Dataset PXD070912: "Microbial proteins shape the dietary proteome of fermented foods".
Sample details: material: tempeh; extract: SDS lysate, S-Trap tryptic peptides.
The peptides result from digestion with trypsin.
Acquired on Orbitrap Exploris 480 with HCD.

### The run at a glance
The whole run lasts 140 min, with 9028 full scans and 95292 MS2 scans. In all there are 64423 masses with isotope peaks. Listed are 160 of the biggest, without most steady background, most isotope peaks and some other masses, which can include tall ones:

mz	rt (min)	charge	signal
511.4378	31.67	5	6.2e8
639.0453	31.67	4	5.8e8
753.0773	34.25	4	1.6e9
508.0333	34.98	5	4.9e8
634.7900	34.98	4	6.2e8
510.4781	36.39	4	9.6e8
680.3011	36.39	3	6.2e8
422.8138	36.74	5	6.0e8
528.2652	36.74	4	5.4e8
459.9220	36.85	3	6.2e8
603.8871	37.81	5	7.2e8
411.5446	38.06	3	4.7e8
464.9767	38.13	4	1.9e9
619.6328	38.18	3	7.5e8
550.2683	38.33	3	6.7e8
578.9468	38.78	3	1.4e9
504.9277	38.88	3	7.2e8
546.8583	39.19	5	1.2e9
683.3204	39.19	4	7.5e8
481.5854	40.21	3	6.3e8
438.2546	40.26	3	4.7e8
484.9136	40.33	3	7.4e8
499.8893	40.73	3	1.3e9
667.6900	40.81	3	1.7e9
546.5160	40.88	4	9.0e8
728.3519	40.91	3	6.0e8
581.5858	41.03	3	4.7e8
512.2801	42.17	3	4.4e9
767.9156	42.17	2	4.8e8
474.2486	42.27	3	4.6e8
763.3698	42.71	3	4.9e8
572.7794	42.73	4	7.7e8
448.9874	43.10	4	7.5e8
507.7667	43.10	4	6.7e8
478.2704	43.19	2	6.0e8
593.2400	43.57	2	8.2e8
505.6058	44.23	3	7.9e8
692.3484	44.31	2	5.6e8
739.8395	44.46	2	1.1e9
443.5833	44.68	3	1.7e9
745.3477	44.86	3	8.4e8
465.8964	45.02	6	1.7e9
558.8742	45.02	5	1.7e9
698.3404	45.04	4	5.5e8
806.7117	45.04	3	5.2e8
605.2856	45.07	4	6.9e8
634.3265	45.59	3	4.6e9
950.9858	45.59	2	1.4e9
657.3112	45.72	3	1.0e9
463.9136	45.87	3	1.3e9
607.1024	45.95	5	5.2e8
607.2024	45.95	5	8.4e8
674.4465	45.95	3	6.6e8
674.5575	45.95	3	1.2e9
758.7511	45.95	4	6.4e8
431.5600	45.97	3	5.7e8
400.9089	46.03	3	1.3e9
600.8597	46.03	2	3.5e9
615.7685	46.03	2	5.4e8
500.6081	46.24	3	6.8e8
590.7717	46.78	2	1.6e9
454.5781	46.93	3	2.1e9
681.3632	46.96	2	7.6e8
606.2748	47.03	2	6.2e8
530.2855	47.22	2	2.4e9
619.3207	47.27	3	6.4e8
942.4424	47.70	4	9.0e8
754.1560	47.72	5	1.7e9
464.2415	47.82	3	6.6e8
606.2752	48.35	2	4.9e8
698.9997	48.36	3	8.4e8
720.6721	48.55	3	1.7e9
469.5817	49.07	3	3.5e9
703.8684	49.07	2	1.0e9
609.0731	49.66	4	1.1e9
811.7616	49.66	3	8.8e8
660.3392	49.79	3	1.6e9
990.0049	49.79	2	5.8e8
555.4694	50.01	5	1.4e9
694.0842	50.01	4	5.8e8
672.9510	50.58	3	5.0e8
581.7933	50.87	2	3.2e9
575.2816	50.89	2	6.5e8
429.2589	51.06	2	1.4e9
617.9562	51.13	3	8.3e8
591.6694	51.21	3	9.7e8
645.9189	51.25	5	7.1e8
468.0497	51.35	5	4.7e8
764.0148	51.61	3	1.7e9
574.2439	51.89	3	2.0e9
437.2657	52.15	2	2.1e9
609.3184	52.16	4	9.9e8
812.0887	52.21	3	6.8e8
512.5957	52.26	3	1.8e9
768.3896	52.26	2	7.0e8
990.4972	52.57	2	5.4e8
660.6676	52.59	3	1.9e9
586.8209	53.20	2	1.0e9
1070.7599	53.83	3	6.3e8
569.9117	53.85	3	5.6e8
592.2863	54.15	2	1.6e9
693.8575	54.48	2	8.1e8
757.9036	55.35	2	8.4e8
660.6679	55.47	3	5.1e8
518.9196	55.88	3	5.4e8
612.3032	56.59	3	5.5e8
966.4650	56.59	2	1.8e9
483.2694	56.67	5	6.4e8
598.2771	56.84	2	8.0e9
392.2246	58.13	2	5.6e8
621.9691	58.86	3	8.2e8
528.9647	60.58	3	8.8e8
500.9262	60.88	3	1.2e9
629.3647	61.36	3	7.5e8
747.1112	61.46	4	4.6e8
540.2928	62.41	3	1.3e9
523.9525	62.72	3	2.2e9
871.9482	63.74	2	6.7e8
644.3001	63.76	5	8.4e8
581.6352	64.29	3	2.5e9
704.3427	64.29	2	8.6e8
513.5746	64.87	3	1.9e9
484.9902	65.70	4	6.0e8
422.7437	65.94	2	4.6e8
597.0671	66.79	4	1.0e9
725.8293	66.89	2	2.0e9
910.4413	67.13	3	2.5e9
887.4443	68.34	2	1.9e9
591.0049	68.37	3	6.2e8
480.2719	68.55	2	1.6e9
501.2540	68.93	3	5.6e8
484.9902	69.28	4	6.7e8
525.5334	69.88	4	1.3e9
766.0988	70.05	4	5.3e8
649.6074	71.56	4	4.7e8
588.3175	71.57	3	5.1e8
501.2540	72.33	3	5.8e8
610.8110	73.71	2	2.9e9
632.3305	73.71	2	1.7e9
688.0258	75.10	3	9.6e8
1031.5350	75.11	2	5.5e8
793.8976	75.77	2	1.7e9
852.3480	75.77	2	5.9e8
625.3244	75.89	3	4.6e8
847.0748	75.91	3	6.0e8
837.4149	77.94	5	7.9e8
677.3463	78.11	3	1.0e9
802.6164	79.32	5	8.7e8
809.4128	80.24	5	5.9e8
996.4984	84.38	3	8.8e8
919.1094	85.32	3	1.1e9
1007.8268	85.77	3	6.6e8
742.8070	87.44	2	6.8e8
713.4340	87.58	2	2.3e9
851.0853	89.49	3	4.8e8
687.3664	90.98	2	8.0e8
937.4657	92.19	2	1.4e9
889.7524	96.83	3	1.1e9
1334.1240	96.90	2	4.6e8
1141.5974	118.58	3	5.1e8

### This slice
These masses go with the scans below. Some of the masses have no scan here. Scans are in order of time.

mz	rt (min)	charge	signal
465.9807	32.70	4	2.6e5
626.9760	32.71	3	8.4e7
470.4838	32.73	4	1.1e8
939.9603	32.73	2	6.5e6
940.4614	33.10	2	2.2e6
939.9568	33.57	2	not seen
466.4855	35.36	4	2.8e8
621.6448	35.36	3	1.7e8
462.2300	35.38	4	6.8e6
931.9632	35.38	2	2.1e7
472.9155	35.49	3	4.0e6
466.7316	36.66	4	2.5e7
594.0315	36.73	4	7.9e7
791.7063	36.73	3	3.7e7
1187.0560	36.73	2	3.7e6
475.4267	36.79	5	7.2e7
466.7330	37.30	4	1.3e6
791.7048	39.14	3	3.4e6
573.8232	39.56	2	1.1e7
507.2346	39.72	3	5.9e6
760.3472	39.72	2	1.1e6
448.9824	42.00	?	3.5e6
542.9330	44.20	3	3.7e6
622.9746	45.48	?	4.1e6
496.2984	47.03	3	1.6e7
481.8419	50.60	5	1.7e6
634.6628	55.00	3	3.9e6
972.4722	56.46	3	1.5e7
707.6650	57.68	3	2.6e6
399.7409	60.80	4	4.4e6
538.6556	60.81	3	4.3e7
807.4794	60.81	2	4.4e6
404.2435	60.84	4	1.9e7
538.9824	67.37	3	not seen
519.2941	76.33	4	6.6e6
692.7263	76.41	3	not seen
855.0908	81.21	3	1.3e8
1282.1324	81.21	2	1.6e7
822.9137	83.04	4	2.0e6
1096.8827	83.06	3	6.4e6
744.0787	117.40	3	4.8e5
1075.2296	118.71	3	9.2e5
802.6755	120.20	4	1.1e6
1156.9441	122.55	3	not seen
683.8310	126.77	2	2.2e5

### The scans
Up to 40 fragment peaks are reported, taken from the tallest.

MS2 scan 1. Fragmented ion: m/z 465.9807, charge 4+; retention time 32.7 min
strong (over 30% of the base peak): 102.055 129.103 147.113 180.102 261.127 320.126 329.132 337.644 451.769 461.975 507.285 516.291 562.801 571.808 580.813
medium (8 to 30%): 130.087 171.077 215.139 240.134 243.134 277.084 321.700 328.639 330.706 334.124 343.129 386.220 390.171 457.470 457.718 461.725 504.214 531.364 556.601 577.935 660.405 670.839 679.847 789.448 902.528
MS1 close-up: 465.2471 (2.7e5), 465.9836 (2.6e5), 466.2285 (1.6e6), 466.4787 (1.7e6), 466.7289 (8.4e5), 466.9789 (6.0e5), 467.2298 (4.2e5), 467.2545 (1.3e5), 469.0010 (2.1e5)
Best candidate: IM(ox)ENQS(-h2o)EELEEKQKK
P(correct): 0.50
Runners-up: IM(ox)ENQSE(-h2o)ELEEKQKK (prob. 0.20); IM(ox)ENQSEE(-h2o)LEEKQKK (prob. 0.20)
Fragment matches under the best match: 147.113 -> y1 +K; 531.364 -> y4 +KQK; 660.405 -> y5 +E; 330.706 -> y5^2; 789.448 -> y6 +E; 902.528 -> y7 +L; 451.769 -> y7^2; 516.291 -> y8^2 +E; 580.813 -> y9^2 +E; 261.127 -> b2 +IM(ox); 390.171 -> b3 +E; 504.214 -> b4 +N; 129.103 -> y1-H2O; 130.087 -> y1-NH3; 321.700 -> y5-H2O^2; 386.220 -> y6-H2O^2; 507.285 -> y8-H2O^2; 571.808 -> y9-H2O^2; 670.839 -> y11-NH3^2; 461.725 -> prec-NH3^4; 215.139 -> EL-CO internal; 243.134 -> EL internal; 277.084 -> M(ox)E internal; 102.055 -> imm E; 461.975 -> prec-NH3^4+i

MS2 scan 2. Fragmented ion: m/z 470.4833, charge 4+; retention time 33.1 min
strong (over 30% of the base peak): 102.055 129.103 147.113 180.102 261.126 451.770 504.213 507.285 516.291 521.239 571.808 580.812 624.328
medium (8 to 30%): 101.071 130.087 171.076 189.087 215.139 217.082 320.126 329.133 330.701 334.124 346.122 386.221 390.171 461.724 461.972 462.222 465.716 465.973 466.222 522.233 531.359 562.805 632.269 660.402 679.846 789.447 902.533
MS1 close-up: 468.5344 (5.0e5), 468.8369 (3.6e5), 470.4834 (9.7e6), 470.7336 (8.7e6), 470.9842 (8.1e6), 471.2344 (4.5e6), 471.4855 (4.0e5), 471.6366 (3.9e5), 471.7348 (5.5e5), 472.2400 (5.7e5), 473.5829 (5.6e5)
Best candidate: IM(ox)ENQSEELEEKQKK
P(correct): 0.99
Fragment matches: 147.113 -> y1 +K; 531.359 -> y4 +KQK; 660.402 -> y5 +E; 330.701 -> y5^2; 789.447 -> y6 +E; 902.533 -> y7 +L; 451.770 -> y7^2; 516.291 -> y8^2 +E; 580.812 -> y9^2 +E; 624.328 -> y10^2 +S; 261.126 -> b2 +IM(ox); 390.171 -> b3 +E; 504.213 -> b4 +N; 632.269 -> b5 +Q; 129.103 -> y1-H2O; 130.087 -> y1-NH3; 386.221 -> y6-H2O^2; 507.285 -> y8-H2O^2; 571.808 -> y9-H2O^2; 679.846 -> y11-NH3^2; 466.222 -> prec-NH3^4; 189.087 -> SE-CO internal; 217.082 -> SE internal; 346.122 -> SEE internal; 101.071 -> imm Q; 102.055 -> imm E

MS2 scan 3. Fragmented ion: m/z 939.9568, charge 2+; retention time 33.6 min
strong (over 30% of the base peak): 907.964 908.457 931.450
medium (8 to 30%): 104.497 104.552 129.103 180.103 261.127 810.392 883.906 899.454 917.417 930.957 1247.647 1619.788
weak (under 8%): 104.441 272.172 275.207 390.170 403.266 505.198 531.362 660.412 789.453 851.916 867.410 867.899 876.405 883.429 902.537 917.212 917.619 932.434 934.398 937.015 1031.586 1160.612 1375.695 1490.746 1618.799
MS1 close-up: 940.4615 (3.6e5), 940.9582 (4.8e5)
Same neutral mass as scan 2, in a different charge state and at about the same time. The peaks in common include scan 2's b2, b3, y4, y5, y6 and y7.
Best candidate: IM(ox)ENQSEELEEKQKK
P(correct): 0.99
Fragment matches: 275.207 -> y2 +KK; 403.266 -> y3 +Q; 531.362 -> y4 +K; 660.412 -> y5 +E; 789.453 -> y6 +E; 902.537 -> y7 +L; 1031.586 -> y8 +E; 1160.612 -> y9 +E; 1247.647 -> y10 +S; 1375.695 -> y11 +Q; 1618.799 -> y13 +EN; 883.429 -> y14^2 +M(ox); 261.127 -> b2 +IM(ox); 390.170 -> b3 +E; 129.103 -> y1-H2O; 907.964 -> prec-CH4SO^2; 930.957 -> prec-H2O^2; 931.450 -> prec-NH3^2

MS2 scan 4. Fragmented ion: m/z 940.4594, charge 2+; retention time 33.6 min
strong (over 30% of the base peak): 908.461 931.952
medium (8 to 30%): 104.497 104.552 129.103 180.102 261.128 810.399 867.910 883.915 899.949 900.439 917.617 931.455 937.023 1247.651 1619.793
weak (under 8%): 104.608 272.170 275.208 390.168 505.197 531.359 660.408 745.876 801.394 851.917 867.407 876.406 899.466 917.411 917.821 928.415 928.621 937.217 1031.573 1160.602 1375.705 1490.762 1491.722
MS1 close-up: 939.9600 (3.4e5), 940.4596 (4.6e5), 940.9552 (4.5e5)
Against scan 2, this peptide measures about 1.00 Da heavier. Shared peaks include scan 2's b2, b3, y4 and y5.
Best candidate: IM(ox)EN(deam)QSEELEEKQKK
P(correct): 0.99
Fragment matches: 275.208 -> y2 +KK; 531.359 -> y4 +KQ; 660.408 -> y5 +E; 1031.573 -> y8 +ELE; 1160.602 -> y9 +E; 1247.651 -> y10 +S; 1375.705 -> y11 +Q; 1490.762 -> y12 +N(deam); 745.876 -> y12^2; 1619.793 -> y13 +E; 810.399 -> y13^2; 883.915 -> y14^2 +M(ox); 261.128 -> b2 +IM(ox); 390.168 -> b3 +E; 505.197 -> b4 +N(deam); 867.407 -> b14^2; 129.103 -> y1-H2O; 801.394 -> y13-H2O^2; 851.917 -> y14-CH4SO^2; 908.461 -> prec-CH4SO^2; 931.455 -> prec-H2O^2; 931.952 -> prec-NH3^2; 867.910 -> b14^2+i

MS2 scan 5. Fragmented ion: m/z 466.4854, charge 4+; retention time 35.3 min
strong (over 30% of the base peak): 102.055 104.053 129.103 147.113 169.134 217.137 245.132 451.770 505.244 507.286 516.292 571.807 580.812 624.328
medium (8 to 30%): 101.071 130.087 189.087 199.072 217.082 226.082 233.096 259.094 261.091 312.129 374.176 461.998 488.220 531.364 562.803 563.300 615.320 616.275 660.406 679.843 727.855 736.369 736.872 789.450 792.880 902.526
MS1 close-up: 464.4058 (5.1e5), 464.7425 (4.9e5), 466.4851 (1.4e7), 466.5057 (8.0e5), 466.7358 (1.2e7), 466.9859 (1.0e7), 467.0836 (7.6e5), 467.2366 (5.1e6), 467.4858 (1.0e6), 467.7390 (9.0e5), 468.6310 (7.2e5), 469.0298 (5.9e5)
Compared with scan 3, this peptide measures about 15.99 Da lighter. The peaks in common include scan 3's y4, y5, y6 and y7. Moved by the same mass: that scan's b2 to 245.132, b3 to 374.176.
Best candidate: IMENQSEELEEKQKK
P(correct): 0.99
Fragment matches: 147.113 -> y1 +K; 531.364 -> y4 +KQK; 660.406 -> y5 +E; 789.450 -> y6 +E; 902.526 -> y7 +L; 451.770 -> y7^2; 516.292 -> y8^2 +E; 580.812 -> y9^2 +E; 624.328 -> y10^2 +S; 245.132 -> b2 +IM; 374.176 -> b3 +E; 488.220 -> b4 +N; 616.275 -> b5 +Q; 129.103 -> y1-H2O; 130.087 -> y1-NH3; 507.286 -> y8-H2O^2; 571.807 -> y9-H2O^2; 615.320 -> y10-H2O^2; 679.843 -> y11-NH3^2; 736.369 -> y12-H2O^2; 736.872 -> y12-NH3^2; 217.137 -> a2; 189.087 -> SE-CO internal; 199.072 -> SE-H2O internal; 217.082 -> SE internal; 233.096 -> ME-CO internal; 259.094 -> EE internal; 261.091 -> ME internal; 101.071 -> imm Q; 102.055 -> imm E; 104.053 -> imm M

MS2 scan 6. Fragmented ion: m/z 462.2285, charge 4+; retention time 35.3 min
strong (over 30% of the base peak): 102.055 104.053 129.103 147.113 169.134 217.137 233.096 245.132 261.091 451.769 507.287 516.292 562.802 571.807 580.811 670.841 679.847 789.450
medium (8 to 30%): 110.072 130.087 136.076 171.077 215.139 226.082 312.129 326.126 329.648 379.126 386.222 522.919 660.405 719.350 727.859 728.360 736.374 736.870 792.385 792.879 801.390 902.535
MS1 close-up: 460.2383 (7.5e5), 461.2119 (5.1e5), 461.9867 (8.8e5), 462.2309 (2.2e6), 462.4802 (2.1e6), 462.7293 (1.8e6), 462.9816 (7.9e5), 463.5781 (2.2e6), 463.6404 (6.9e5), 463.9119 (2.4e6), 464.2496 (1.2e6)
Against scan 5, this peptide measures about 17.03 Da lighter. Recurring here: that scan's b2, y1, y5, y6, y7, y7^2, y8^2 and y9^2.
Best candidate: IMENQ(-nh3)SEELEEKQKK
P(correct): 0.55
Runners-up: IMEN(-nh3)QSEELEEKQKK (prob. 0.20)
Fragment matches under the best match: 147.113 -> y1 +K; 660.405 -> y5; 789.450 -> y6 +E; 902.535 -> y7 +L; 451.769 -> y7^2; 516.292 -> y8^2 +E; 580.811 -> y9^2 +E; 679.847 -> y11^2 +Q(-nh3)S; 736.870 -> y12^2 +N; 801.390 -> y13^2 +E; 245.132 -> b2 +IM; 129.103 -> y1-H2O; 130.087 -> y1-NH3; 386.222 -> y6-H2O^2; 507.287 -> y8-H2O^2; 571.807 -> y9-H2O^2; 670.841 -> y11-H2O^2; 727.859 -> y12-H2O^2; 728.360 -> y12-NH3^2; 792.385 -> y13-H2O^2; 792.879 -> y13-NH3^2; 217.137 -> a2; 226.082 -> NQ(-nh3) internal; 233.096 -> ME-CO internal; 261.091 -> ME internal; 102.055 -> imm E; 104.053 -> imm M

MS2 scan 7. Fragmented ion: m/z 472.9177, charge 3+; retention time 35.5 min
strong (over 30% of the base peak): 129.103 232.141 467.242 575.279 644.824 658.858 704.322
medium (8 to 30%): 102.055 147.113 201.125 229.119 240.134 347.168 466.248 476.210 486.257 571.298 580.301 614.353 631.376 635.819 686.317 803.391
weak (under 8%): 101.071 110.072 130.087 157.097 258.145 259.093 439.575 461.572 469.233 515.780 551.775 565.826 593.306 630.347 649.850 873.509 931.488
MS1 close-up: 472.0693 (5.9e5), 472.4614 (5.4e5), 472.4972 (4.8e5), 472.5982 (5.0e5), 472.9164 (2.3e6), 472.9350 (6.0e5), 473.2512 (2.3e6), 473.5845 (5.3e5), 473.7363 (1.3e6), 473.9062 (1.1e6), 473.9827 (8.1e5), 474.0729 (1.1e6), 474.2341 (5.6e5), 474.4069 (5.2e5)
Best candidate: KEEVKVEVEDGR
P(correct): 0.99
Fragment matches: 232.141 -> y2 +GR; 347.168 -> y3 +D; 476.210 -> y4 +E; 575.279 -> y5 +V; 704.322 -> y6 +E; 803.391 -> y7 +V; 931.488 -> y8 +K; 466.248 -> y8^2; 515.780 -> y9^2 +V; 580.301 -> y10^2 +E; 644.824 -> y11^2 +E; 258.145 -> b2 +KE; 486.257 -> b4 +EV; 614.353 -> b5 +K; 593.306 -> b10^2; 686.317 -> y6-H2O; 571.298 -> y10-H2O^2; 635.819 -> y11-H2O^2; 240.134 -> b2-H2O; 469.233 -> b4-NH3; 467.242 -> prec-NH3^3; 201.125 -> EV-CO internal; 229.119 -> EV internal; 259.093 -> EE internal; 102.055 -> imm E

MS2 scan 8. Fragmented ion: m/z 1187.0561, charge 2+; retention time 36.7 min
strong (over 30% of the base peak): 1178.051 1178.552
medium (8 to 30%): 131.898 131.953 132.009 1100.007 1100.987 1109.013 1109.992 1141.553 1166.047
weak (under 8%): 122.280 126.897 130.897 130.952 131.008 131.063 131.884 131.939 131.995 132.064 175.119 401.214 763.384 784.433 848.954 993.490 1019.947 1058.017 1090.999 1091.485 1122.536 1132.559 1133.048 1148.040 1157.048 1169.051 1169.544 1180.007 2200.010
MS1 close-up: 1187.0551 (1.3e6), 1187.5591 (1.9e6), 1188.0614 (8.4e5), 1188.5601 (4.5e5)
Best candidate: EEEC(cam)EEGQIPRPRPQHPER
P(correct): 0.90
Fragment matches: 175.119 -> y1 +R; 401.214 -> y3 +PE; 763.384 -> y6 +PQH; 784.433 -> y13^2; 848.954 -> y14^2 +E; 993.490 -> y16^2 +C(cam)E; 1058.017 -> y17^2 +E; 1122.536 -> y18^2 +E; 1100.007 -> b18^2; 1090.999 -> b18-H2O^2; 1091.485 -> b18-NH3^2; 1178.051 -> prec-H2O^2; 1178.552 -> prec-NH3^2

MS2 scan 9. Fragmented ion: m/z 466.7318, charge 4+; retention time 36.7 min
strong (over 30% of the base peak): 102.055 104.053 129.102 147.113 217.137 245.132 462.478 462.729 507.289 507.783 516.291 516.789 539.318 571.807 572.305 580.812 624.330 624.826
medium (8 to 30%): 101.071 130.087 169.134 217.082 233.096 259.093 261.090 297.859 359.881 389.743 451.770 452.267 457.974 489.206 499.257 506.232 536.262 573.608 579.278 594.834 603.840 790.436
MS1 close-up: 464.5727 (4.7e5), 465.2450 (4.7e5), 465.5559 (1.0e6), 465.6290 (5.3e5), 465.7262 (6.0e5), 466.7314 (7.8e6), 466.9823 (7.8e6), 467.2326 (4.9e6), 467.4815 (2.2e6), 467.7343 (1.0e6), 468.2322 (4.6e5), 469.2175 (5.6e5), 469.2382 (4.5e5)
Against scan 5, the neutral mass is about 0.99 Da heavier. Recurring here: scan 5's b2, y1, y7^2, y8^2, y9^2 and y10^2. Shifted by that mass: scan 5's b4 to 489.206.
Best candidate: IMEN(deam)QSEELEEKQKK
P(correct): 0.80
Runners-up: IMENQ(deam)SEELEEKQKK (prob. 0.10)
Fragment matches under the best match: 147.113 -> y1 +K; 451.770 -> y7^2; 516.291 -> y8^2 +E; 580.812 -> y9^2 +E; 624.330 -> y10^2 +S; 245.132 -> b2 +IM; 489.206 -> b4 +EN(deam); 129.102 -> y1-H2O; 130.087 -> y1-NH3; 507.289 -> y8-H2O^2; 507.783 -> y8-NH3^2; 571.807 -> y9-H2O^2; 217.137 -> a2; 462.478 -> prec-NH3^4; 217.082 -> SE internal; 233.096 -> ME-CO internal; 259.093 -> EE internal; 261.090 -> ME internal; 101.071 -> imm Q; 102.055 -> imm E; 104.053 -> imm M; 452.267 -> y7^2+i; 462.729 -> prec-NH3^4+i; 516.789 -> y8^2+i; 572.305 -> y9-H2O^2+i; 624.826 -> y10^2+i

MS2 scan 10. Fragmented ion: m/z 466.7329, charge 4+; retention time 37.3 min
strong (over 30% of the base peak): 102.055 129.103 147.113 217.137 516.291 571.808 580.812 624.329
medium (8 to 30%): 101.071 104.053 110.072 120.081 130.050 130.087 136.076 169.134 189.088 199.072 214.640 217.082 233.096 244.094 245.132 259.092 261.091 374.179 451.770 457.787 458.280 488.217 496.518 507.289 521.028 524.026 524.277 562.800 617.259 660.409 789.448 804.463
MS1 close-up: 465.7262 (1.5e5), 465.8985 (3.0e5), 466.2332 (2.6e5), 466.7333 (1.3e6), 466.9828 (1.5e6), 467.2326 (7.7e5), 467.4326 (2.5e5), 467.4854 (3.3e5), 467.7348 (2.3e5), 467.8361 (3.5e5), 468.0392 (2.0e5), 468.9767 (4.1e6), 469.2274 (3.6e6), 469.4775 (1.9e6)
Best candidate: IMEN(deam)QSEELEEKQKK
P(correct): 0.40
Runners-up: IMENQ(deam)SEELEEKQKK (prob. 0.40); IMENQSEELEEKQKK isolated at M+1 (prob. 0.15)
Fragment matches under the best match: 147.113 -> y1 +K; 660.409 -> y5; 789.448 -> y6 +E; 451.770 -> y7^2 +L; 516.291 -> y8^2 +E; 580.812 -> y9^2 +E; 624.329 -> y10^2 +S; 245.132 -> b2 +IM; 374.179 -> b3 +E; 617.259 -> b5 +N(deam)Q; 129.103 -> y1-H2O; 130.087 -> y1-NH3; 507.289 -> y8-H2O^2; 571.808 -> y9-H2O^2; 217.137 -> a2; 189.088 -> SE-CO internal; 199.072 -> SE-H2O internal; 217.082 -> SE internal; 233.096 -> ME-CO internal; 244.094 -> N(deam)Q internal; 259.092 -> EE internal; 261.091 -> ME internal; 101.071 -> imm Q; 102.055 -> imm E; 104.053 -> imm M

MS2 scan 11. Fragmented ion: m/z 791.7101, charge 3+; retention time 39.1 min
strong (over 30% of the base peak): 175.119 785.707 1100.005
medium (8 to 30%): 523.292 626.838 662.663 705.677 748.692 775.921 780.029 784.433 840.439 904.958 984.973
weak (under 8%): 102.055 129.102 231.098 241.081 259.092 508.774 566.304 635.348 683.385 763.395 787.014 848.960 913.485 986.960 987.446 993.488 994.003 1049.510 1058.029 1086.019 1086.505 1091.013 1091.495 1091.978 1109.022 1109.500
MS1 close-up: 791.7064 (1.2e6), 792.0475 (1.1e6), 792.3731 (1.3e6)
The same neutral mass as scan 8, at another charge, but 2 min later. Recurring here: that scan's b18^2, y1, y6, y13^2, y14^2, y16^2 and y17^2.
Best candidate: EEEC(cam)EEGQIPRPRPQHPER
P(correct): 0.99
Fragment matches: 175.119 -> y1 +R; 763.395 -> y6; 508.774 -> y8^2 +PR; 635.348 -> y10^2 +PR; 784.433 -> y13^2 +GQI; 848.960 -> y14^2 +E; 913.485 -> y15^2 +E; 993.488 -> y16^2 +C(cam); 662.663 -> y16^3; 1058.029 -> y17^2 +E; 705.677 -> y17^3; 748.692 -> y18^3 +E; 259.092 -> b2 +EE; 986.960 -> b16^2; 1100.005 -> b18^2 +PE; 626.838 -> y10-NH3^2; 683.385 -> y11-NH3^2; 775.921 -> y13-NH3^2; 840.439 -> y14-NH3^2; 904.958 -> y15-NH3^2; 984.973 -> y16-NH3^2; 1049.510 -> y17-NH3^2; 241.081 -> b2-H2O; 1091.013 -> b18-H2O^2; 1091.495 -> b18-NH3^2; 102.055 -> a1; 231.098 -> a2; 785.707 -> prec-H2O^3

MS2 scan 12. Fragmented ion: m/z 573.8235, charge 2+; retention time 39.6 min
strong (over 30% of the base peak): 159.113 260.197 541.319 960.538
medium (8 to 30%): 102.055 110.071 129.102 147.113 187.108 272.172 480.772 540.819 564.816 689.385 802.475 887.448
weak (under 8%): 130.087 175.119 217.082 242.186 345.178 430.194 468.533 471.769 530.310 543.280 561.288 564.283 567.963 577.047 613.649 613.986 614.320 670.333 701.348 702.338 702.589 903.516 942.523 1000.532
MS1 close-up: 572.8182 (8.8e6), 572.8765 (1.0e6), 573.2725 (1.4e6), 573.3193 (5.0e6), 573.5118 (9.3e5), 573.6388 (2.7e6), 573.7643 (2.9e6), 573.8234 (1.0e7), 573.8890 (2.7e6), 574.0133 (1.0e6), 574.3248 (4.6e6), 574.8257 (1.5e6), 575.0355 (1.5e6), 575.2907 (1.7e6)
Best candidate: SVGTLKEGDLK
P(correct): 0.99
Fragment matches: 147.113 -> y1 +K; 260.197 -> y2 +L; 561.288 -> y5 +EGD; 689.385 -> y6 +K; 802.475 -> y7 +L; 903.516 -> y8 +T; 960.538 -> y9 +G; 480.772 -> y9^2; 530.310 -> y10^2 +V; 187.108 -> b2 +SV; 345.178 -> b4 +GT; 887.448 -> b9; 1000.532 -> b10 +L; 129.102 -> y1-H2O; 130.087 -> y1-NH3; 242.186 -> y2-H2O; 543.280 -> y5-H2O; 942.523 -> y9-H2O; 471.769 -> y9-H2O^2; 159.113 -> a2; 564.816 -> prec-H2O^2; 430.194 -> KEGD internal; 102.055 -> imm E

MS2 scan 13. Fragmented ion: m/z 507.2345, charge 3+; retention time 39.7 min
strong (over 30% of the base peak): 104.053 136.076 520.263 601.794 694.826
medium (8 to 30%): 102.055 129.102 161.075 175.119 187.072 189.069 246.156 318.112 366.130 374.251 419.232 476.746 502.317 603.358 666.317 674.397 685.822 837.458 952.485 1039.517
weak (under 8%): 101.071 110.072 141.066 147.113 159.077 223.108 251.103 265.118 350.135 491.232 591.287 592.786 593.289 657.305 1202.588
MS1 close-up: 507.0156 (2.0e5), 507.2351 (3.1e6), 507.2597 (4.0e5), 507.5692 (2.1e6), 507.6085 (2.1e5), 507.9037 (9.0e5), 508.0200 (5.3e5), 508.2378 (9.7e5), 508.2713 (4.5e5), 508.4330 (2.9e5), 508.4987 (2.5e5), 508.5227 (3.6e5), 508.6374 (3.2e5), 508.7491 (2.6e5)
Best candidate: MGEYSDYATQKAR
P(correct): 0.99
Fragment matches: 175.119 -> y1 +R; 246.156 -> y2 +A; 374.251 -> y3 +K; 603.358 -> y5 +TQ; 674.397 -> y6 +A; 837.458 -> y7 +Y; 419.232 -> y7^2; 952.485 -> y8 +D; 476.746 -> y8^2; 1039.517 -> y9 +S; 520.263 -> y9^2; 1202.588 -> y10 +Y; 601.794 -> y10^2; 666.317 -> y11^2 +E; 694.826 -> y12^2 +G; 189.069 -> b2 +MG; 318.112 -> b3 +E; 592.786 -> y10-H2O^2; 657.305 -> y11-H2O^2; 685.822 -> y12-H2O^2; 161.075 -> a2; 159.077 -> GE-CO internal; 187.072 -> GE internal; 223.108 -> YS-CO internal; 251.103 -> YS internal; 350.135 -> GEY internal; 366.130 -> YSD internal; 101.071 -> imm Q; 102.055 -> imm E; 104.053 -> imm M; 136.076 -> imm Y

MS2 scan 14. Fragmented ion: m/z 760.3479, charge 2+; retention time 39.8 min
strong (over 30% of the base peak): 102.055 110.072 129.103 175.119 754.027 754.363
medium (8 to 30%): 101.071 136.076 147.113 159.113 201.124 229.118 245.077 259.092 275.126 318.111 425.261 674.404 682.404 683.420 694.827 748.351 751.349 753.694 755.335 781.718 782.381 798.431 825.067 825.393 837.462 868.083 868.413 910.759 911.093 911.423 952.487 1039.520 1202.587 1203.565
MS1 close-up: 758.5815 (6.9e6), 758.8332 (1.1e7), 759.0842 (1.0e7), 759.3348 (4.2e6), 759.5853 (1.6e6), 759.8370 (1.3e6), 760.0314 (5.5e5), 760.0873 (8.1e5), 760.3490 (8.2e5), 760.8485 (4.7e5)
Same neutral mass as scan 13, at another charge and at about the same time. Shared peaks include scan 13's b3, y1, y6, y7, y8, y9, y10 and y12^2.
Best candidate: MGEYSDYATQKAR
P(correct): 0.99
Fragment matches: 175.119 -> y1 +R; 674.404 -> y6; 837.462 -> y7 +Y; 952.487 -> y8 +D; 1039.520 -> y9 +S; 1202.587 -> y10 +Y; 694.827 -> y12^2 +GE; 318.111 -> b3 +MGE; 751.349 -> prec-H2O^2; 101.071 -> imm Q; 102.055 -> imm E; 136.076 -> imm Y

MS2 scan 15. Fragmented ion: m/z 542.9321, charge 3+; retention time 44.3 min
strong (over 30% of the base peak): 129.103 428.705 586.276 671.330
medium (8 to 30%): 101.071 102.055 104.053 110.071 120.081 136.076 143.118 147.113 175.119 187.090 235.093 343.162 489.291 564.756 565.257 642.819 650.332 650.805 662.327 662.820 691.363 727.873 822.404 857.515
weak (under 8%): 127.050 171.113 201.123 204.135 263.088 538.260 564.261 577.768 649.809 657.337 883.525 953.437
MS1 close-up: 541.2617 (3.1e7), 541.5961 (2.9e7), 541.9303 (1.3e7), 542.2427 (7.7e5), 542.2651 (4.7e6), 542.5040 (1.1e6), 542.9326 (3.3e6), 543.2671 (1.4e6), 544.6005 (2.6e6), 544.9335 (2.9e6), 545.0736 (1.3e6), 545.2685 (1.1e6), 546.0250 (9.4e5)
Best candidate: GDIGISIDHDDGTRR
P(correct): 0.99
Fragment matches: 175.119 -> y1 +R; 489.291 -> y4 +GTR; 428.705 -> y7^2 +HDD; 586.276 -> y10^2 +SID; 642.819 -> y11^2 +I; 671.330 -> y12^2 +G; 727.873 -> y13^2 +I; 343.162 -> b4; 577.768 -> y10-NH3^2; 662.327 -> y12-H2O^2; 662.820 -> y12-NH3^2; 143.118 -> IG-CO internal; 171.113 -> IG internal; 201.123 -> IS internal; 110.071 -> imm H

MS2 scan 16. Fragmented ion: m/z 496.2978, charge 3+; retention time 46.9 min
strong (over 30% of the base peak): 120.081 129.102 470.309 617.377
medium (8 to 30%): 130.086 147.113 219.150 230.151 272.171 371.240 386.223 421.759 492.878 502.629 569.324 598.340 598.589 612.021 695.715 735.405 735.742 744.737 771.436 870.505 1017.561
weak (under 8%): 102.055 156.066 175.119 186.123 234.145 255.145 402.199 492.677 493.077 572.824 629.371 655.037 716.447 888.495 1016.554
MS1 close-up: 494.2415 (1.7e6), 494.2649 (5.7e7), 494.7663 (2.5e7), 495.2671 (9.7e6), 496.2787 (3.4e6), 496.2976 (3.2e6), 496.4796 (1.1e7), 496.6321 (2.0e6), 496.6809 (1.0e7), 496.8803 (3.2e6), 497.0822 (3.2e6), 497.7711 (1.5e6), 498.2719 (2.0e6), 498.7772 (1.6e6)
Best candidate: TKIKQGDVFVVPR
P(correct): 0.99
Fragment matches: 175.119 -> y1 +R; 272.171 -> y2 +P; 371.240 -> y3 +V; 186.123 -> y3^2; 470.309 -> y4 +V; 617.377 -> y5 +F; 716.447 -> y6 +V; 888.495 -> y8 +GD; 1016.554 -> y9 +Q; 572.824 -> y10^2 +K; 629.371 -> y11^2 +I; 230.151 -> b2 +TK; 771.436 -> b7; 386.223 -> b7^2; 870.505 -> b8 +V; 255.145 -> y2-NH3; 120.081 -> imm F; 1017.561 -> y9+i

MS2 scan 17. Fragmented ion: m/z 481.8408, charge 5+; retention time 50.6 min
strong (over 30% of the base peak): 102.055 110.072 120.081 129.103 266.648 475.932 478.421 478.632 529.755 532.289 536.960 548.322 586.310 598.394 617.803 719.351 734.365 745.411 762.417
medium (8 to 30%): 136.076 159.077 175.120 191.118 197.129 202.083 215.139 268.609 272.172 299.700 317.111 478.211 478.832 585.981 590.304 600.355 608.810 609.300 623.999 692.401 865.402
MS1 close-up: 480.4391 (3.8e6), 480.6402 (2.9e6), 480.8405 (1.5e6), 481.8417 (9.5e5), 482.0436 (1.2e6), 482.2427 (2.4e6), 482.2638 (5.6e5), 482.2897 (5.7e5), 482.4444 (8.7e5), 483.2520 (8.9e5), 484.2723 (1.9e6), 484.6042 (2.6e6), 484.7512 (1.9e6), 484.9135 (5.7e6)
Best candidate: PDHGENFARPILGGSSTHPYPR
P(correct): 0.90
Fragment matches: 175.120 -> y1 +R; 272.172 -> y2 +P; 532.289 -> y4 +PY; 266.648 -> y4^2; 529.755 -> y10^2; 536.960 -> y15^3; 585.981 -> y16^3 +F; 623.999 -> y17^3 +N; 268.609 -> b5^2; 617.803 -> b11^2; 202.083 -> GGS internal; 102.055 -> imm E; 110.072 -> imm H; 120.081 -> imm F; 136.076 -> imm Y; 586.310 -> y16^3+i

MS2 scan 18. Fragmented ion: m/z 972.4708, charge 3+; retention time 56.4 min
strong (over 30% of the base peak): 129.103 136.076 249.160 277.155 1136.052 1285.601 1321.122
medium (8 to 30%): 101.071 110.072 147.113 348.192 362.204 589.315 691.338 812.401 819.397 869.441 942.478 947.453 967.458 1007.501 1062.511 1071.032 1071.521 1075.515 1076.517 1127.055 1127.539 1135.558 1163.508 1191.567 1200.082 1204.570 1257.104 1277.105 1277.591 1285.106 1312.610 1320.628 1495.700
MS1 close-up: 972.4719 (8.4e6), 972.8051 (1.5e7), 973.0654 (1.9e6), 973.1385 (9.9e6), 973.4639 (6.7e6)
Best candidate: YLAGNQEQEFLKYQQQQQGGSQSQK
P(correct): 0.90
Fragment matches: 147.113 -> y1 +K; 362.204 -> y3 +SQ; 691.338 -> y7; 819.397 -> y8 +Q; 947.453 -> y9 +Q; 1075.515 -> y10 +Q; 277.155 -> b2 +YL; 348.192 -> b3 +A; 1321.122 -> b23^2; 129.103 -> y1-H2O; 1163.508 -> b10-NH3; 1204.570 -> b21-H2O^2; 1312.610 -> b23-NH3^2; 249.160 -> a2; 101.071 -> imm Q; 136.076 -> imm Y; 1076.517 -> y10+i

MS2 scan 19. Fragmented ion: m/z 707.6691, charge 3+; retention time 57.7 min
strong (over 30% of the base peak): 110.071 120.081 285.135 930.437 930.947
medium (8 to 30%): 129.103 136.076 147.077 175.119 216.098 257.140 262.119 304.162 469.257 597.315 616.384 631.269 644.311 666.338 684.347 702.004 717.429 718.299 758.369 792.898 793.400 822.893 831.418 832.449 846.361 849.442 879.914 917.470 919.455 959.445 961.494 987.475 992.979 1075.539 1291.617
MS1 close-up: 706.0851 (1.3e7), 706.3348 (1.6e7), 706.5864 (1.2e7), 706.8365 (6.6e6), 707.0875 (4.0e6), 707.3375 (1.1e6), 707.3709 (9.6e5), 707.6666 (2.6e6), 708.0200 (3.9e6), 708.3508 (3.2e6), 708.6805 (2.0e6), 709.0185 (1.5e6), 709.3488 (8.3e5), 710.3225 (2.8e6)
Best candidate: FNTNEDIAEKLQSPDDER
P(correct): 0.99
Fragment matches: 175.119 -> y1 +R; 304.162 -> y2 +E; 631.269 -> y5 +PDD; 718.299 -> y6 +S; 846.361 -> y7 +Q; 959.445 -> y8 +L; 644.311 -> y11^2 +AEK; 758.369 -> y13^2 +DI; 822.893 -> y14^2 +E; 879.914 -> y15^2 +N; 930.437 -> y16^2 +T; 262.119 -> b2 +FN; 216.098 -> NT internal; 120.081 -> imm F

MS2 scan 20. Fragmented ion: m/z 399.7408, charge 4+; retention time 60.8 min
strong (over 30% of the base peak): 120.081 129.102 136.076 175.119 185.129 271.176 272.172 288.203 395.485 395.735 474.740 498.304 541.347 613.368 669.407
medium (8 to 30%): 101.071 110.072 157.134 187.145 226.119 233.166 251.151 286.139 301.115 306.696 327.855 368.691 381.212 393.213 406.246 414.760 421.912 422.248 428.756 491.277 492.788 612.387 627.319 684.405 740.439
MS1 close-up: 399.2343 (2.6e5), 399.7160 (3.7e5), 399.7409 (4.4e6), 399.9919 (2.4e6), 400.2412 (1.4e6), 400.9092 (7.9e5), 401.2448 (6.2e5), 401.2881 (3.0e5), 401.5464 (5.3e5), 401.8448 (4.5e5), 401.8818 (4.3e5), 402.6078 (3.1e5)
Best candidate: KNKPQFLAGAAS(-h2o)LLR
P(correct): 0.85
Fragment matches: 175.119 -> y1 +R; 288.203 -> y2 +L; 541.347 -> y5 +AS(-h2o)L; 271.176 -> y5^2; 612.387 -> y6 +A; 306.696 -> y6^2; 669.407 -> y7 +G; 740.439 -> y8 +A; 613.368 -> y12^2; 428.756 -> b7^2; 492.788 -> b9^2 +AG; 226.119 -> b2-NH3; 395.485 -> prec-NH3^4; 157.134 -> LA-CO internal; 185.129 -> LA internal; 101.071 -> imm Q; 120.081 -> imm F; 395.735 -> prec-NH3^4+i

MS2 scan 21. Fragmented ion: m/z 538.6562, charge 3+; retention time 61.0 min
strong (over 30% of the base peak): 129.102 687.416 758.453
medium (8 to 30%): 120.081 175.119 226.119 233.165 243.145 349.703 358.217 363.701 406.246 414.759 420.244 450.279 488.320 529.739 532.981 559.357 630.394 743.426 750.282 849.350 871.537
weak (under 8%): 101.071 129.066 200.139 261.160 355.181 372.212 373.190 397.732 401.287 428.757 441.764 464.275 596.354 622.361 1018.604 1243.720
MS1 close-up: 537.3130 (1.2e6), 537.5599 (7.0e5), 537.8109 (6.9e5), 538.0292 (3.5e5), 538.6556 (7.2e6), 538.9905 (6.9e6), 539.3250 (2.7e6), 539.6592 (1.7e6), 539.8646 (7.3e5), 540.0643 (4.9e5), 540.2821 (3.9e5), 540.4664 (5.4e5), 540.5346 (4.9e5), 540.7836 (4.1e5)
Relative to scan 20, the neutral mass is about 18.01 Da heavier. The peaks in common include that scan's b7^2 and y1. Moved by the same mass, divided by the ion's charge: that scan's y5 to 559.357, y6 to 630.394, y7 to 687.416, y8 to 758.453, y12^2 to 622.361.
Best candidate: KNKPQFLAGAASLLR
P(correct): 0.99
Fragment matches: 175.119 -> y1 +R; 401.287 -> y3 +LL; 488.320 -> y4 +S; 559.357 -> y5 +A; 630.394 -> y6 +A; 687.416 -> y7 +G; 758.453 -> y8 +A; 871.537 -> y9 +L; 1018.604 -> y10 +F; 1243.720 -> y12 +PQ; 622.361 -> y12^2; 243.145 -> b2 +KN; 596.354 -> b5 +KPQ; 743.426 -> b6 +F; 372.212 -> b6^2; 428.757 -> b7^2 +L; 464.275 -> b8^2 +A; 226.119 -> b2-NH3; 450.279 -> b4-H2O; 363.701 -> b6-NH3^2; 420.244 -> b7-NH3^2; 532.981 -> prec-NH3^3; 129.066 -> AG internal; 233.165 -> FL-CO internal; 261.160 -> FL internal; 373.190 -> PQF internal; 101.071 -> imm Q; 120.081 -> imm F

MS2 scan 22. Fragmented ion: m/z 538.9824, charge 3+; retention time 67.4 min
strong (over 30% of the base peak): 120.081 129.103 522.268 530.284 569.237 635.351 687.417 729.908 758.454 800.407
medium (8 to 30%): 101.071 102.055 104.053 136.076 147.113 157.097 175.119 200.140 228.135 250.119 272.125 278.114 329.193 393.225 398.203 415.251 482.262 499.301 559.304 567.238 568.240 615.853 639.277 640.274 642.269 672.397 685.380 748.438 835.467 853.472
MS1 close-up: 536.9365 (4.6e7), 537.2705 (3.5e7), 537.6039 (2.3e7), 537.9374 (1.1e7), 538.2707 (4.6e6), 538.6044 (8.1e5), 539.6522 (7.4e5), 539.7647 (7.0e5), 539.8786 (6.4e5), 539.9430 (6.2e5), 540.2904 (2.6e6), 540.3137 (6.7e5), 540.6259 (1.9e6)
Best candidate: KN(deam)KPQFLAGAASLLR
P(correct): 0.45
Runners-up: KNKPQ(deam)FLAGAASLLR (prob. 0.15)
Fragment matches under the best match: 175.119 -> y1 +R; 687.417 -> y7; 758.454 -> y8 +A; 101.071 -> imm Q; 120.081 -> imm F

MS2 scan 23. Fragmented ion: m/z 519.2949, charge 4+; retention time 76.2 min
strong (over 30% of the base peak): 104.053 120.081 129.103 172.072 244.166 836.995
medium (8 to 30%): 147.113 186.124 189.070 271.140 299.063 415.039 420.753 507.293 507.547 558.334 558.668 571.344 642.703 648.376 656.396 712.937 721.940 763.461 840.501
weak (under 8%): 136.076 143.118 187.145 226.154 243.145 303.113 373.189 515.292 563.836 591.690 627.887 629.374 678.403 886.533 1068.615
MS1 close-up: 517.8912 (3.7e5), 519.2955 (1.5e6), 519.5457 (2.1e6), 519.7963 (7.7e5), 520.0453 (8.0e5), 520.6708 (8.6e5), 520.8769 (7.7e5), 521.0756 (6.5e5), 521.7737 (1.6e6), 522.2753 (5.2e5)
Best candidate: MGNVFTIGKGTKPWISLPK
P(correct): 0.99
Fragment matches: 147.113 -> y1 +K; 244.166 -> y2 +P; 840.501 -> y7; 420.753 -> y7^2; 563.836 -> y10^2 +GTK; 627.887 -> y11^2 +K; 656.396 -> y12^2 +G; 712.937 -> y13^2 +I; 763.461 -> y14^2 +T; 836.995 -> y15^2 +F; 558.334 -> y15^3; 886.533 -> y16^2 +V; 629.374 -> y17^3 +N; 648.376 -> y18^3 +G; 189.070 -> b2 +MG; 303.113 -> b3 +N; 129.103 -> y1-H2O; 226.154 -> y2-H2O; 172.072 -> GN internal; 186.124 -> GK internal; 243.145 -> GKG internal; 271.140 -> GNV internal; 104.053 -> imm M; 120.081 -> imm F; 558.668 -> y15^3+i

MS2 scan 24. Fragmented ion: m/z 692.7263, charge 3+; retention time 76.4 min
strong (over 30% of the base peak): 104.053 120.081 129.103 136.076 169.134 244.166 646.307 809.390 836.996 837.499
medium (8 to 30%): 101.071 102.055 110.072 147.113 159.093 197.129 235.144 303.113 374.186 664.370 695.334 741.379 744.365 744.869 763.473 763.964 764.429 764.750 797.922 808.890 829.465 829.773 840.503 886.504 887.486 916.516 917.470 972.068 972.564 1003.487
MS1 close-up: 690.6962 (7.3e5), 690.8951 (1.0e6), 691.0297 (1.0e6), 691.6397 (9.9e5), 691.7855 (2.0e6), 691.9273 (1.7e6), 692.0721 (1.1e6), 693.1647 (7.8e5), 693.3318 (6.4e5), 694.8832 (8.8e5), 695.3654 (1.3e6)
Best candidate: MGNVFTIGKGTKPWISLPK isolated at M+2
P(correct): 0.90
Fragment matches: 147.113 -> y1 +K; 244.166 -> y2 +P; 840.503 -> y7; 836.996 -> y15^2; 972.068 -> y18^2 +GNV; 303.113 -> b3 +MGN; 129.103 -> y1-H2O; 104.053 -> imm M; 120.081 -> imm F; 159.093 -> imm W; 837.499 -> y15^2+i; 972.564 -> y18^2+i

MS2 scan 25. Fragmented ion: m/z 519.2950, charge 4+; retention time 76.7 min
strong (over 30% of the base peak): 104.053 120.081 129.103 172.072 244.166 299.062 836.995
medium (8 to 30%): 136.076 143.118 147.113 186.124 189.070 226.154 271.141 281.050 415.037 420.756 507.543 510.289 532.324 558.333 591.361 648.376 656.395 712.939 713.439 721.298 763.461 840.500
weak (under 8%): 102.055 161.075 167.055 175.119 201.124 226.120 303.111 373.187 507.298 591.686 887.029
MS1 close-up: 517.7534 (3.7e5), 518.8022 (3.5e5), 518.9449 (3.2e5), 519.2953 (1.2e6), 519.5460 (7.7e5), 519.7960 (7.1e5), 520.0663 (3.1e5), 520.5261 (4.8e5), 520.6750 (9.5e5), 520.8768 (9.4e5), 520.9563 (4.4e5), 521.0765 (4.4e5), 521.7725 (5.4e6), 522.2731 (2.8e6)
Same precursor as scan 23 and at about the same time. Recurring here: that scan's y7, y7^2, y12^2, y13^2, y14^2, y15^2, y15^3 and y18^3.
Best candidate: MGNVFTIGKGTKPWISLPK
P(correct): 0.99
Fragment matches: 147.113 -> y1 +K; 244.166 -> y2 +P; 840.500 -> y7; 420.756 -> y7^2; 656.395 -> y12^2; 712.939 -> y13^2 +I; 763.461 -> y14^2 +T; 836.995 -> y15^2 +F; 558.333 -> y15^3; 591.361 -> y16^3 +V; 648.376 -> y18^3 +GN; 189.070 -> b2 +MG; 303.111 -> b3 +N; 129.103 -> y1-H2O; 226.154 -> y2-H2O; 161.075 -> a2; 172.072 -> GN internal; 186.124 -> GK internal; 201.124 -> IS internal; 271.141 -> GNV internal; 104.053 -> imm M; 120.081 -> imm F; 713.439 -> y13^2+i

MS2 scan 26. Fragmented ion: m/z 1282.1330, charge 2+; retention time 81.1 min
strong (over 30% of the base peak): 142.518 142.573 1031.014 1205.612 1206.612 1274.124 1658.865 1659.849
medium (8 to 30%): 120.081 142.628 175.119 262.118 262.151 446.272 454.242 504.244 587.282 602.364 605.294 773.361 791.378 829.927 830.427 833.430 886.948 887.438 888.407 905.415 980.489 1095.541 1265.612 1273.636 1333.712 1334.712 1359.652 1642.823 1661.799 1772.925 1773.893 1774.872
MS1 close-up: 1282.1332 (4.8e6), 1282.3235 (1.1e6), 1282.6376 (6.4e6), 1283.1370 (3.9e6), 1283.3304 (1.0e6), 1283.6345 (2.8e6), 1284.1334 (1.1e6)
Best candidate: GGFIETWNPNNKPFQC(cam)AGVALSR
P(correct): 0.99
Fragment matches: 175.119 -> y1 +R; 262.151 -> y2 +S; 446.272 -> y4 +AL; 602.364 -> y6 +GV; 833.430 -> y8 +C(cam)A; 1205.612 -> y11 +PFQ; 1333.712 -> y12 +K; 829.927 -> y15^2 +PNN; 886.948 -> y16^2 +N; 262.118 -> b3 +GGF; 504.244 -> b5 +IE; 605.294 -> b6 +T; 791.378 -> b7 +W; 905.415 -> b8 +N; 587.282 -> b6-H2O; 773.361 -> b7-H2O; 454.242 -> PNNK internal; 120.081 -> imm F; 1206.612 -> y11+i; 1334.712 -> y12+i

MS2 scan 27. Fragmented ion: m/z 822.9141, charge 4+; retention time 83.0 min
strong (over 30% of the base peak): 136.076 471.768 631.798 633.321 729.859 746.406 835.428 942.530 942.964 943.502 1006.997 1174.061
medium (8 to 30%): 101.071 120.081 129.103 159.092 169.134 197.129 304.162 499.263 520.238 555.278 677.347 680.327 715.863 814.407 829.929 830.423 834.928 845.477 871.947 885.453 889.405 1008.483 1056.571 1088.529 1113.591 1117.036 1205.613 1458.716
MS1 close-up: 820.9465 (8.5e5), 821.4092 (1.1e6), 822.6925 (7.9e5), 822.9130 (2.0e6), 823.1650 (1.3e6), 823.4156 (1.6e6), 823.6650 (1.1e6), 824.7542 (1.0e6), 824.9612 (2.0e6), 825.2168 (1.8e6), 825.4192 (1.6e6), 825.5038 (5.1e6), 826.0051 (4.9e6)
Best candidate: (ac)-AEAQLRDQHGNPVPLTDQYGNPVILTDER
P(correct): 0.99
Fragment matches: 304.162 -> y2 +ER; 520.238 -> y4 +TD; 633.321 -> y5 +L; 746.406 -> y6 +I; 845.477 -> y7 +V; 942.530 -> y8 +P; 471.768 -> y8^2; 1056.571 -> y9 +N; 1113.591 -> y10 +G; 555.278 -> b5; 631.798 -> b11^2; 680.327 -> b12^2 +P; 1458.716 -> b13 +V; 729.859 -> b13^2; 834.928 -> b15^2 +PL; 885.453 -> b16^2 +T; 942.964 -> b17^2 +D; 1006.997 -> b18^2 +Q; 1088.529 -> b19^2 +Y; 1117.036 -> b20^2 +G; 1174.061 -> b21^2 +N; 169.134 -> PV-CO internal; 197.129 -> PV internal; 101.071 -> imm Q; 136.076 -> imm Y; 835.428 -> b15^2+i

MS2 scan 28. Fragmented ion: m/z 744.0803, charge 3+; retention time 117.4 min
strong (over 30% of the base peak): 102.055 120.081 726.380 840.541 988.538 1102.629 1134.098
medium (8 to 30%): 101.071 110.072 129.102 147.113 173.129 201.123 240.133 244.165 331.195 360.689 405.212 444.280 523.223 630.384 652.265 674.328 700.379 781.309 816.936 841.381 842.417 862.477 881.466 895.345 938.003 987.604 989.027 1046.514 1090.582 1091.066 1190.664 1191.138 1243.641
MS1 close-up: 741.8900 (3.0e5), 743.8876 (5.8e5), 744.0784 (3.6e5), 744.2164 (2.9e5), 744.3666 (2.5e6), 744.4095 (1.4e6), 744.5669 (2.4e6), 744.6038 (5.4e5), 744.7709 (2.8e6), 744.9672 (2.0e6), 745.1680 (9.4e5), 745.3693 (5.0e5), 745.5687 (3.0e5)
Best candidate: PQAGSITTATSLDFPALWLLK
P(correct): 0.60
Fragment matches: 147.113 -> y1 +K; 840.541 -> y7; 987.604 -> y8 +F; 1102.629 -> y9 +D; 129.102 -> y1-H2O; 101.071 -> imm Q; 120.081 -> imm F

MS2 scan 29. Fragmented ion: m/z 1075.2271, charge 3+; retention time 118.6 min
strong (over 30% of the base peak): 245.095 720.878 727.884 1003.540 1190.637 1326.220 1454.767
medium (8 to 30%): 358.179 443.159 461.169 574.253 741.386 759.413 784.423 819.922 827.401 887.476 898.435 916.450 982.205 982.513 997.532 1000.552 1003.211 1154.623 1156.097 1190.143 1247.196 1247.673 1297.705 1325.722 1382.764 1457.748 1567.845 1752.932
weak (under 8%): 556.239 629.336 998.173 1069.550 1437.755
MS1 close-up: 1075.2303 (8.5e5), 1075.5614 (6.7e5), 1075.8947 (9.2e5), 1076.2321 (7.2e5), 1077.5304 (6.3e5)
Best candidate: DTPM(ox)IGTLAGANSLLNALPEEVIQHTFNLK
P(correct): 0.80
Runners-up: DTP(ox)MIGTLAGANSLLNALPEEVIQHTFNLK (prob. 0.05)
Fragment matches under the best match: 759.413 -> y6; 887.476 -> y7 +Q; 1000.552 -> y8 +I; 1454.767 -> y12; 727.884 -> y12^2; 1567.845 -> y13 +L; 784.423 -> y13^2; 1752.932 -> y15 +NA; 1154.623 -> y21^2; 1190.143 -> y22^2 +A; 1325.722 -> y25^2 +GTL; 461.169 -> b4; 574.253 -> b5 +I; 916.450 -> b9; 1437.755 -> y12-NH3; 443.159 -> b4-H2O; 556.239 -> b5-H2O; 827.401 -> b8-H2O; 898.435 -> b9-H2O; 1069.550 -> prec-NH3^3; 245.095 -> PM(ox) internal; 358.179 -> PM(ox)I internal; 629.336 -> PM(ox)IGTL internal; 1190.637 -> y22^2+i; 1326.220 -> y25^2+i

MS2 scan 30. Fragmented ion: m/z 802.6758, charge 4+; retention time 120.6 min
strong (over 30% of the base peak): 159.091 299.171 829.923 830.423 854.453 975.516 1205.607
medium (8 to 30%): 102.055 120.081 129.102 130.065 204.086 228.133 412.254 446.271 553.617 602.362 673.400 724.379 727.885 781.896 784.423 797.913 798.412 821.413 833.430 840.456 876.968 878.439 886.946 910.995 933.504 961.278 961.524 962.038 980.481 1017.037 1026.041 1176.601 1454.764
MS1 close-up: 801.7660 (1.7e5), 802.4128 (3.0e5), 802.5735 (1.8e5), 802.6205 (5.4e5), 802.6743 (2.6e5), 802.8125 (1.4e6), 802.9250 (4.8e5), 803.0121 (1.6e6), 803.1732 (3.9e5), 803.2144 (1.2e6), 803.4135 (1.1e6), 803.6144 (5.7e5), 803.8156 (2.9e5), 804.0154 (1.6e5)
Best candidate: DTPMIGTLAGANSLLNALPEEVIQHTFNLK
P(correct): 0.60
Fragment matches: 1454.764 -> y12; 727.885 -> y12^2; 784.423 -> y13^2 +L; 876.968 -> y15^2 +NA; 933.504 -> y16^2 +L; 129.102 -> y1-H2O; 798.412 -> prec-NH3^4; 102.055 -> imm E; 120.081 -> imm F

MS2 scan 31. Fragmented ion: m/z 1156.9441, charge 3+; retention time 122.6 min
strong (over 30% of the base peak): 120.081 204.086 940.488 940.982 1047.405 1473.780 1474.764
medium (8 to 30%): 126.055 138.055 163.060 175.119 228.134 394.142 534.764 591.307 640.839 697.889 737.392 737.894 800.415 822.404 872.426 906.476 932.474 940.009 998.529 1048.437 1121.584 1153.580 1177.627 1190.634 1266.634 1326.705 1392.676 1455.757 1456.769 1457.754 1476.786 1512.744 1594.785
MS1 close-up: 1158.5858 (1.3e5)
Best candidate: no reliable match

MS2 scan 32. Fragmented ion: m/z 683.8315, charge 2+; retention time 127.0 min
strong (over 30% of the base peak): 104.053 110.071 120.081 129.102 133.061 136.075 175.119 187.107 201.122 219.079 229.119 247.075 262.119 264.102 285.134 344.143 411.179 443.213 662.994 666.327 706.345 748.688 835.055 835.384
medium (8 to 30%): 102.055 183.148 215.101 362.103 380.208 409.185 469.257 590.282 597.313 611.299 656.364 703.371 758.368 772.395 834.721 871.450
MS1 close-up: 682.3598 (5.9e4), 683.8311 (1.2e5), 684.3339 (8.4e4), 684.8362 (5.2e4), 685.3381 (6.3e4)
Best candidate: DLDVFLSVVDMN
P(correct): 0.99
Fragment matches: 133.061 -> y1 +N; 264.102 -> y2 +M; 229.119 -> b2 +DL; 344.143 -> b3 +D; 443.213 -> b4 +V; 590.282 -> b5 +F; 703.371 -> b6 +L; 247.075 -> y2-NH3; 362.103 -> y3-NH3; 772.395 -> b7-H2O; 871.450 -> b8-H2O; 201.122 -> a2; 187.107 -> SV internal; 215.101 -> DV internal; 104.053 -> imm M; 120.081 -> imm F

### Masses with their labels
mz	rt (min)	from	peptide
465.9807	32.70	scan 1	IM(ox)ENQS(-h2o)EELEEKQKK (site uncertain)
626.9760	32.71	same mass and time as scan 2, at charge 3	IM(ox)ENQSEELEEKQKK
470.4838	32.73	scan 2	IM(ox)ENQSEELEEKQKK
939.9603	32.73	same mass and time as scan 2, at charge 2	IM(ox)ENQSEELEEKQKK
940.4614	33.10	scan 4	IM(ox)EN(deam)QSEELEEKQKK
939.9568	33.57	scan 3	IM(ox)ENQSEELEEKQKK
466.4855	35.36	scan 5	IMENQSEELEEKQKK
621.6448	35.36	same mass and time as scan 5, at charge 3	IMENQSEELEEKQKK
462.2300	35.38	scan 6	IMENQ(-nh3)SEELEEKQKK (uncertain)
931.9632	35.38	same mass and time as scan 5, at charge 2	IMENQSEELEEKQKK
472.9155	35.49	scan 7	KEEVKVEVEDGR
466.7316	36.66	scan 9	IMEN(deam)QSEELEEKQKK (site uncertain)
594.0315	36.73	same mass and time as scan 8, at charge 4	EEEC(cam)EEGQIPRPRPQHPER
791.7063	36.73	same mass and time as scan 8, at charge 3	EEEC(cam)EEGQIPRPRPQHPER
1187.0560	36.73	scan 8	EEEC(cam)EEGQIPRPRPQHPER
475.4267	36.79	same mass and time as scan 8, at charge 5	EEEC(cam)EEGQIPRPRPQHPER
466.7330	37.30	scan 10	IMEN(deam)QSEELEEKQKK (modification uncertain)
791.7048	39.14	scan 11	EEEC(cam)EEGQIPRPRPQHPER
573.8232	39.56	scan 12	SVGTLKEGDLK
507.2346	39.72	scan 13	MGEYSDYATQKAR
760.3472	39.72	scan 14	MGEYSDYATQKAR
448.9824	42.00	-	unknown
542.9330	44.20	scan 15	GDIGISIDHDDGTRR
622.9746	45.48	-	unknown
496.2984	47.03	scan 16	TKIKQGDVFVVPR
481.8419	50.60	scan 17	PDHGENFARPILGGSSTHPYPR
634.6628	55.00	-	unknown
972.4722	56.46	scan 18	YLAGNQEQEFLKYQQQQQGGSQSQK
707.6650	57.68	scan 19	FNTNEDIAEKLQSPDDER
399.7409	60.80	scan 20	KNKPQFLAGAAS(-h2o)LLR
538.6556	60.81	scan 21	KNKPQFLAGAASLLR
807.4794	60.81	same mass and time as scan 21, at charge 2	KNKPQFLAGAASLLR
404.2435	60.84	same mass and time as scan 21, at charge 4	KNKPQFLAGAASLLR
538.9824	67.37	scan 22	KN(deam)KPQFLAGAASLLR (only a guess)
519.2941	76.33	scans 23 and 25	MGNVFTIGKGTKPWISLPK
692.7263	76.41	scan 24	MGNVFTIGKGTKPWISLPK isolated at M+2
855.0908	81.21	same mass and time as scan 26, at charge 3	GGFIETWNPNNKPFQC(cam)AGVALSR
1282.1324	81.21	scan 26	GGFIETWNPNNKPFQC(cam)AGVALSR
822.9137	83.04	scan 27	(ac)-AEAQLRDQHGNPVPLTDQYGNPVILTDER
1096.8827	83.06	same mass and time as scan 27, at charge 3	(ac)-AEAQLRDQHGNPVPLTDQYGNPVILTDER
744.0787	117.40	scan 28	PQAGSITTATSLDFPALWLLK (uncertain)
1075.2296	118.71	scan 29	DTPM(ox)IGTLAGANSLLNALPEEVIQHTFNLK (site uncertain)
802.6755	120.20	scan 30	DTPMIGTLAGANSLLNALPEEVIQHTFNLK (uncertain)
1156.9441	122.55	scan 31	unknown
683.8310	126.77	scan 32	DLDVFLSVVDMN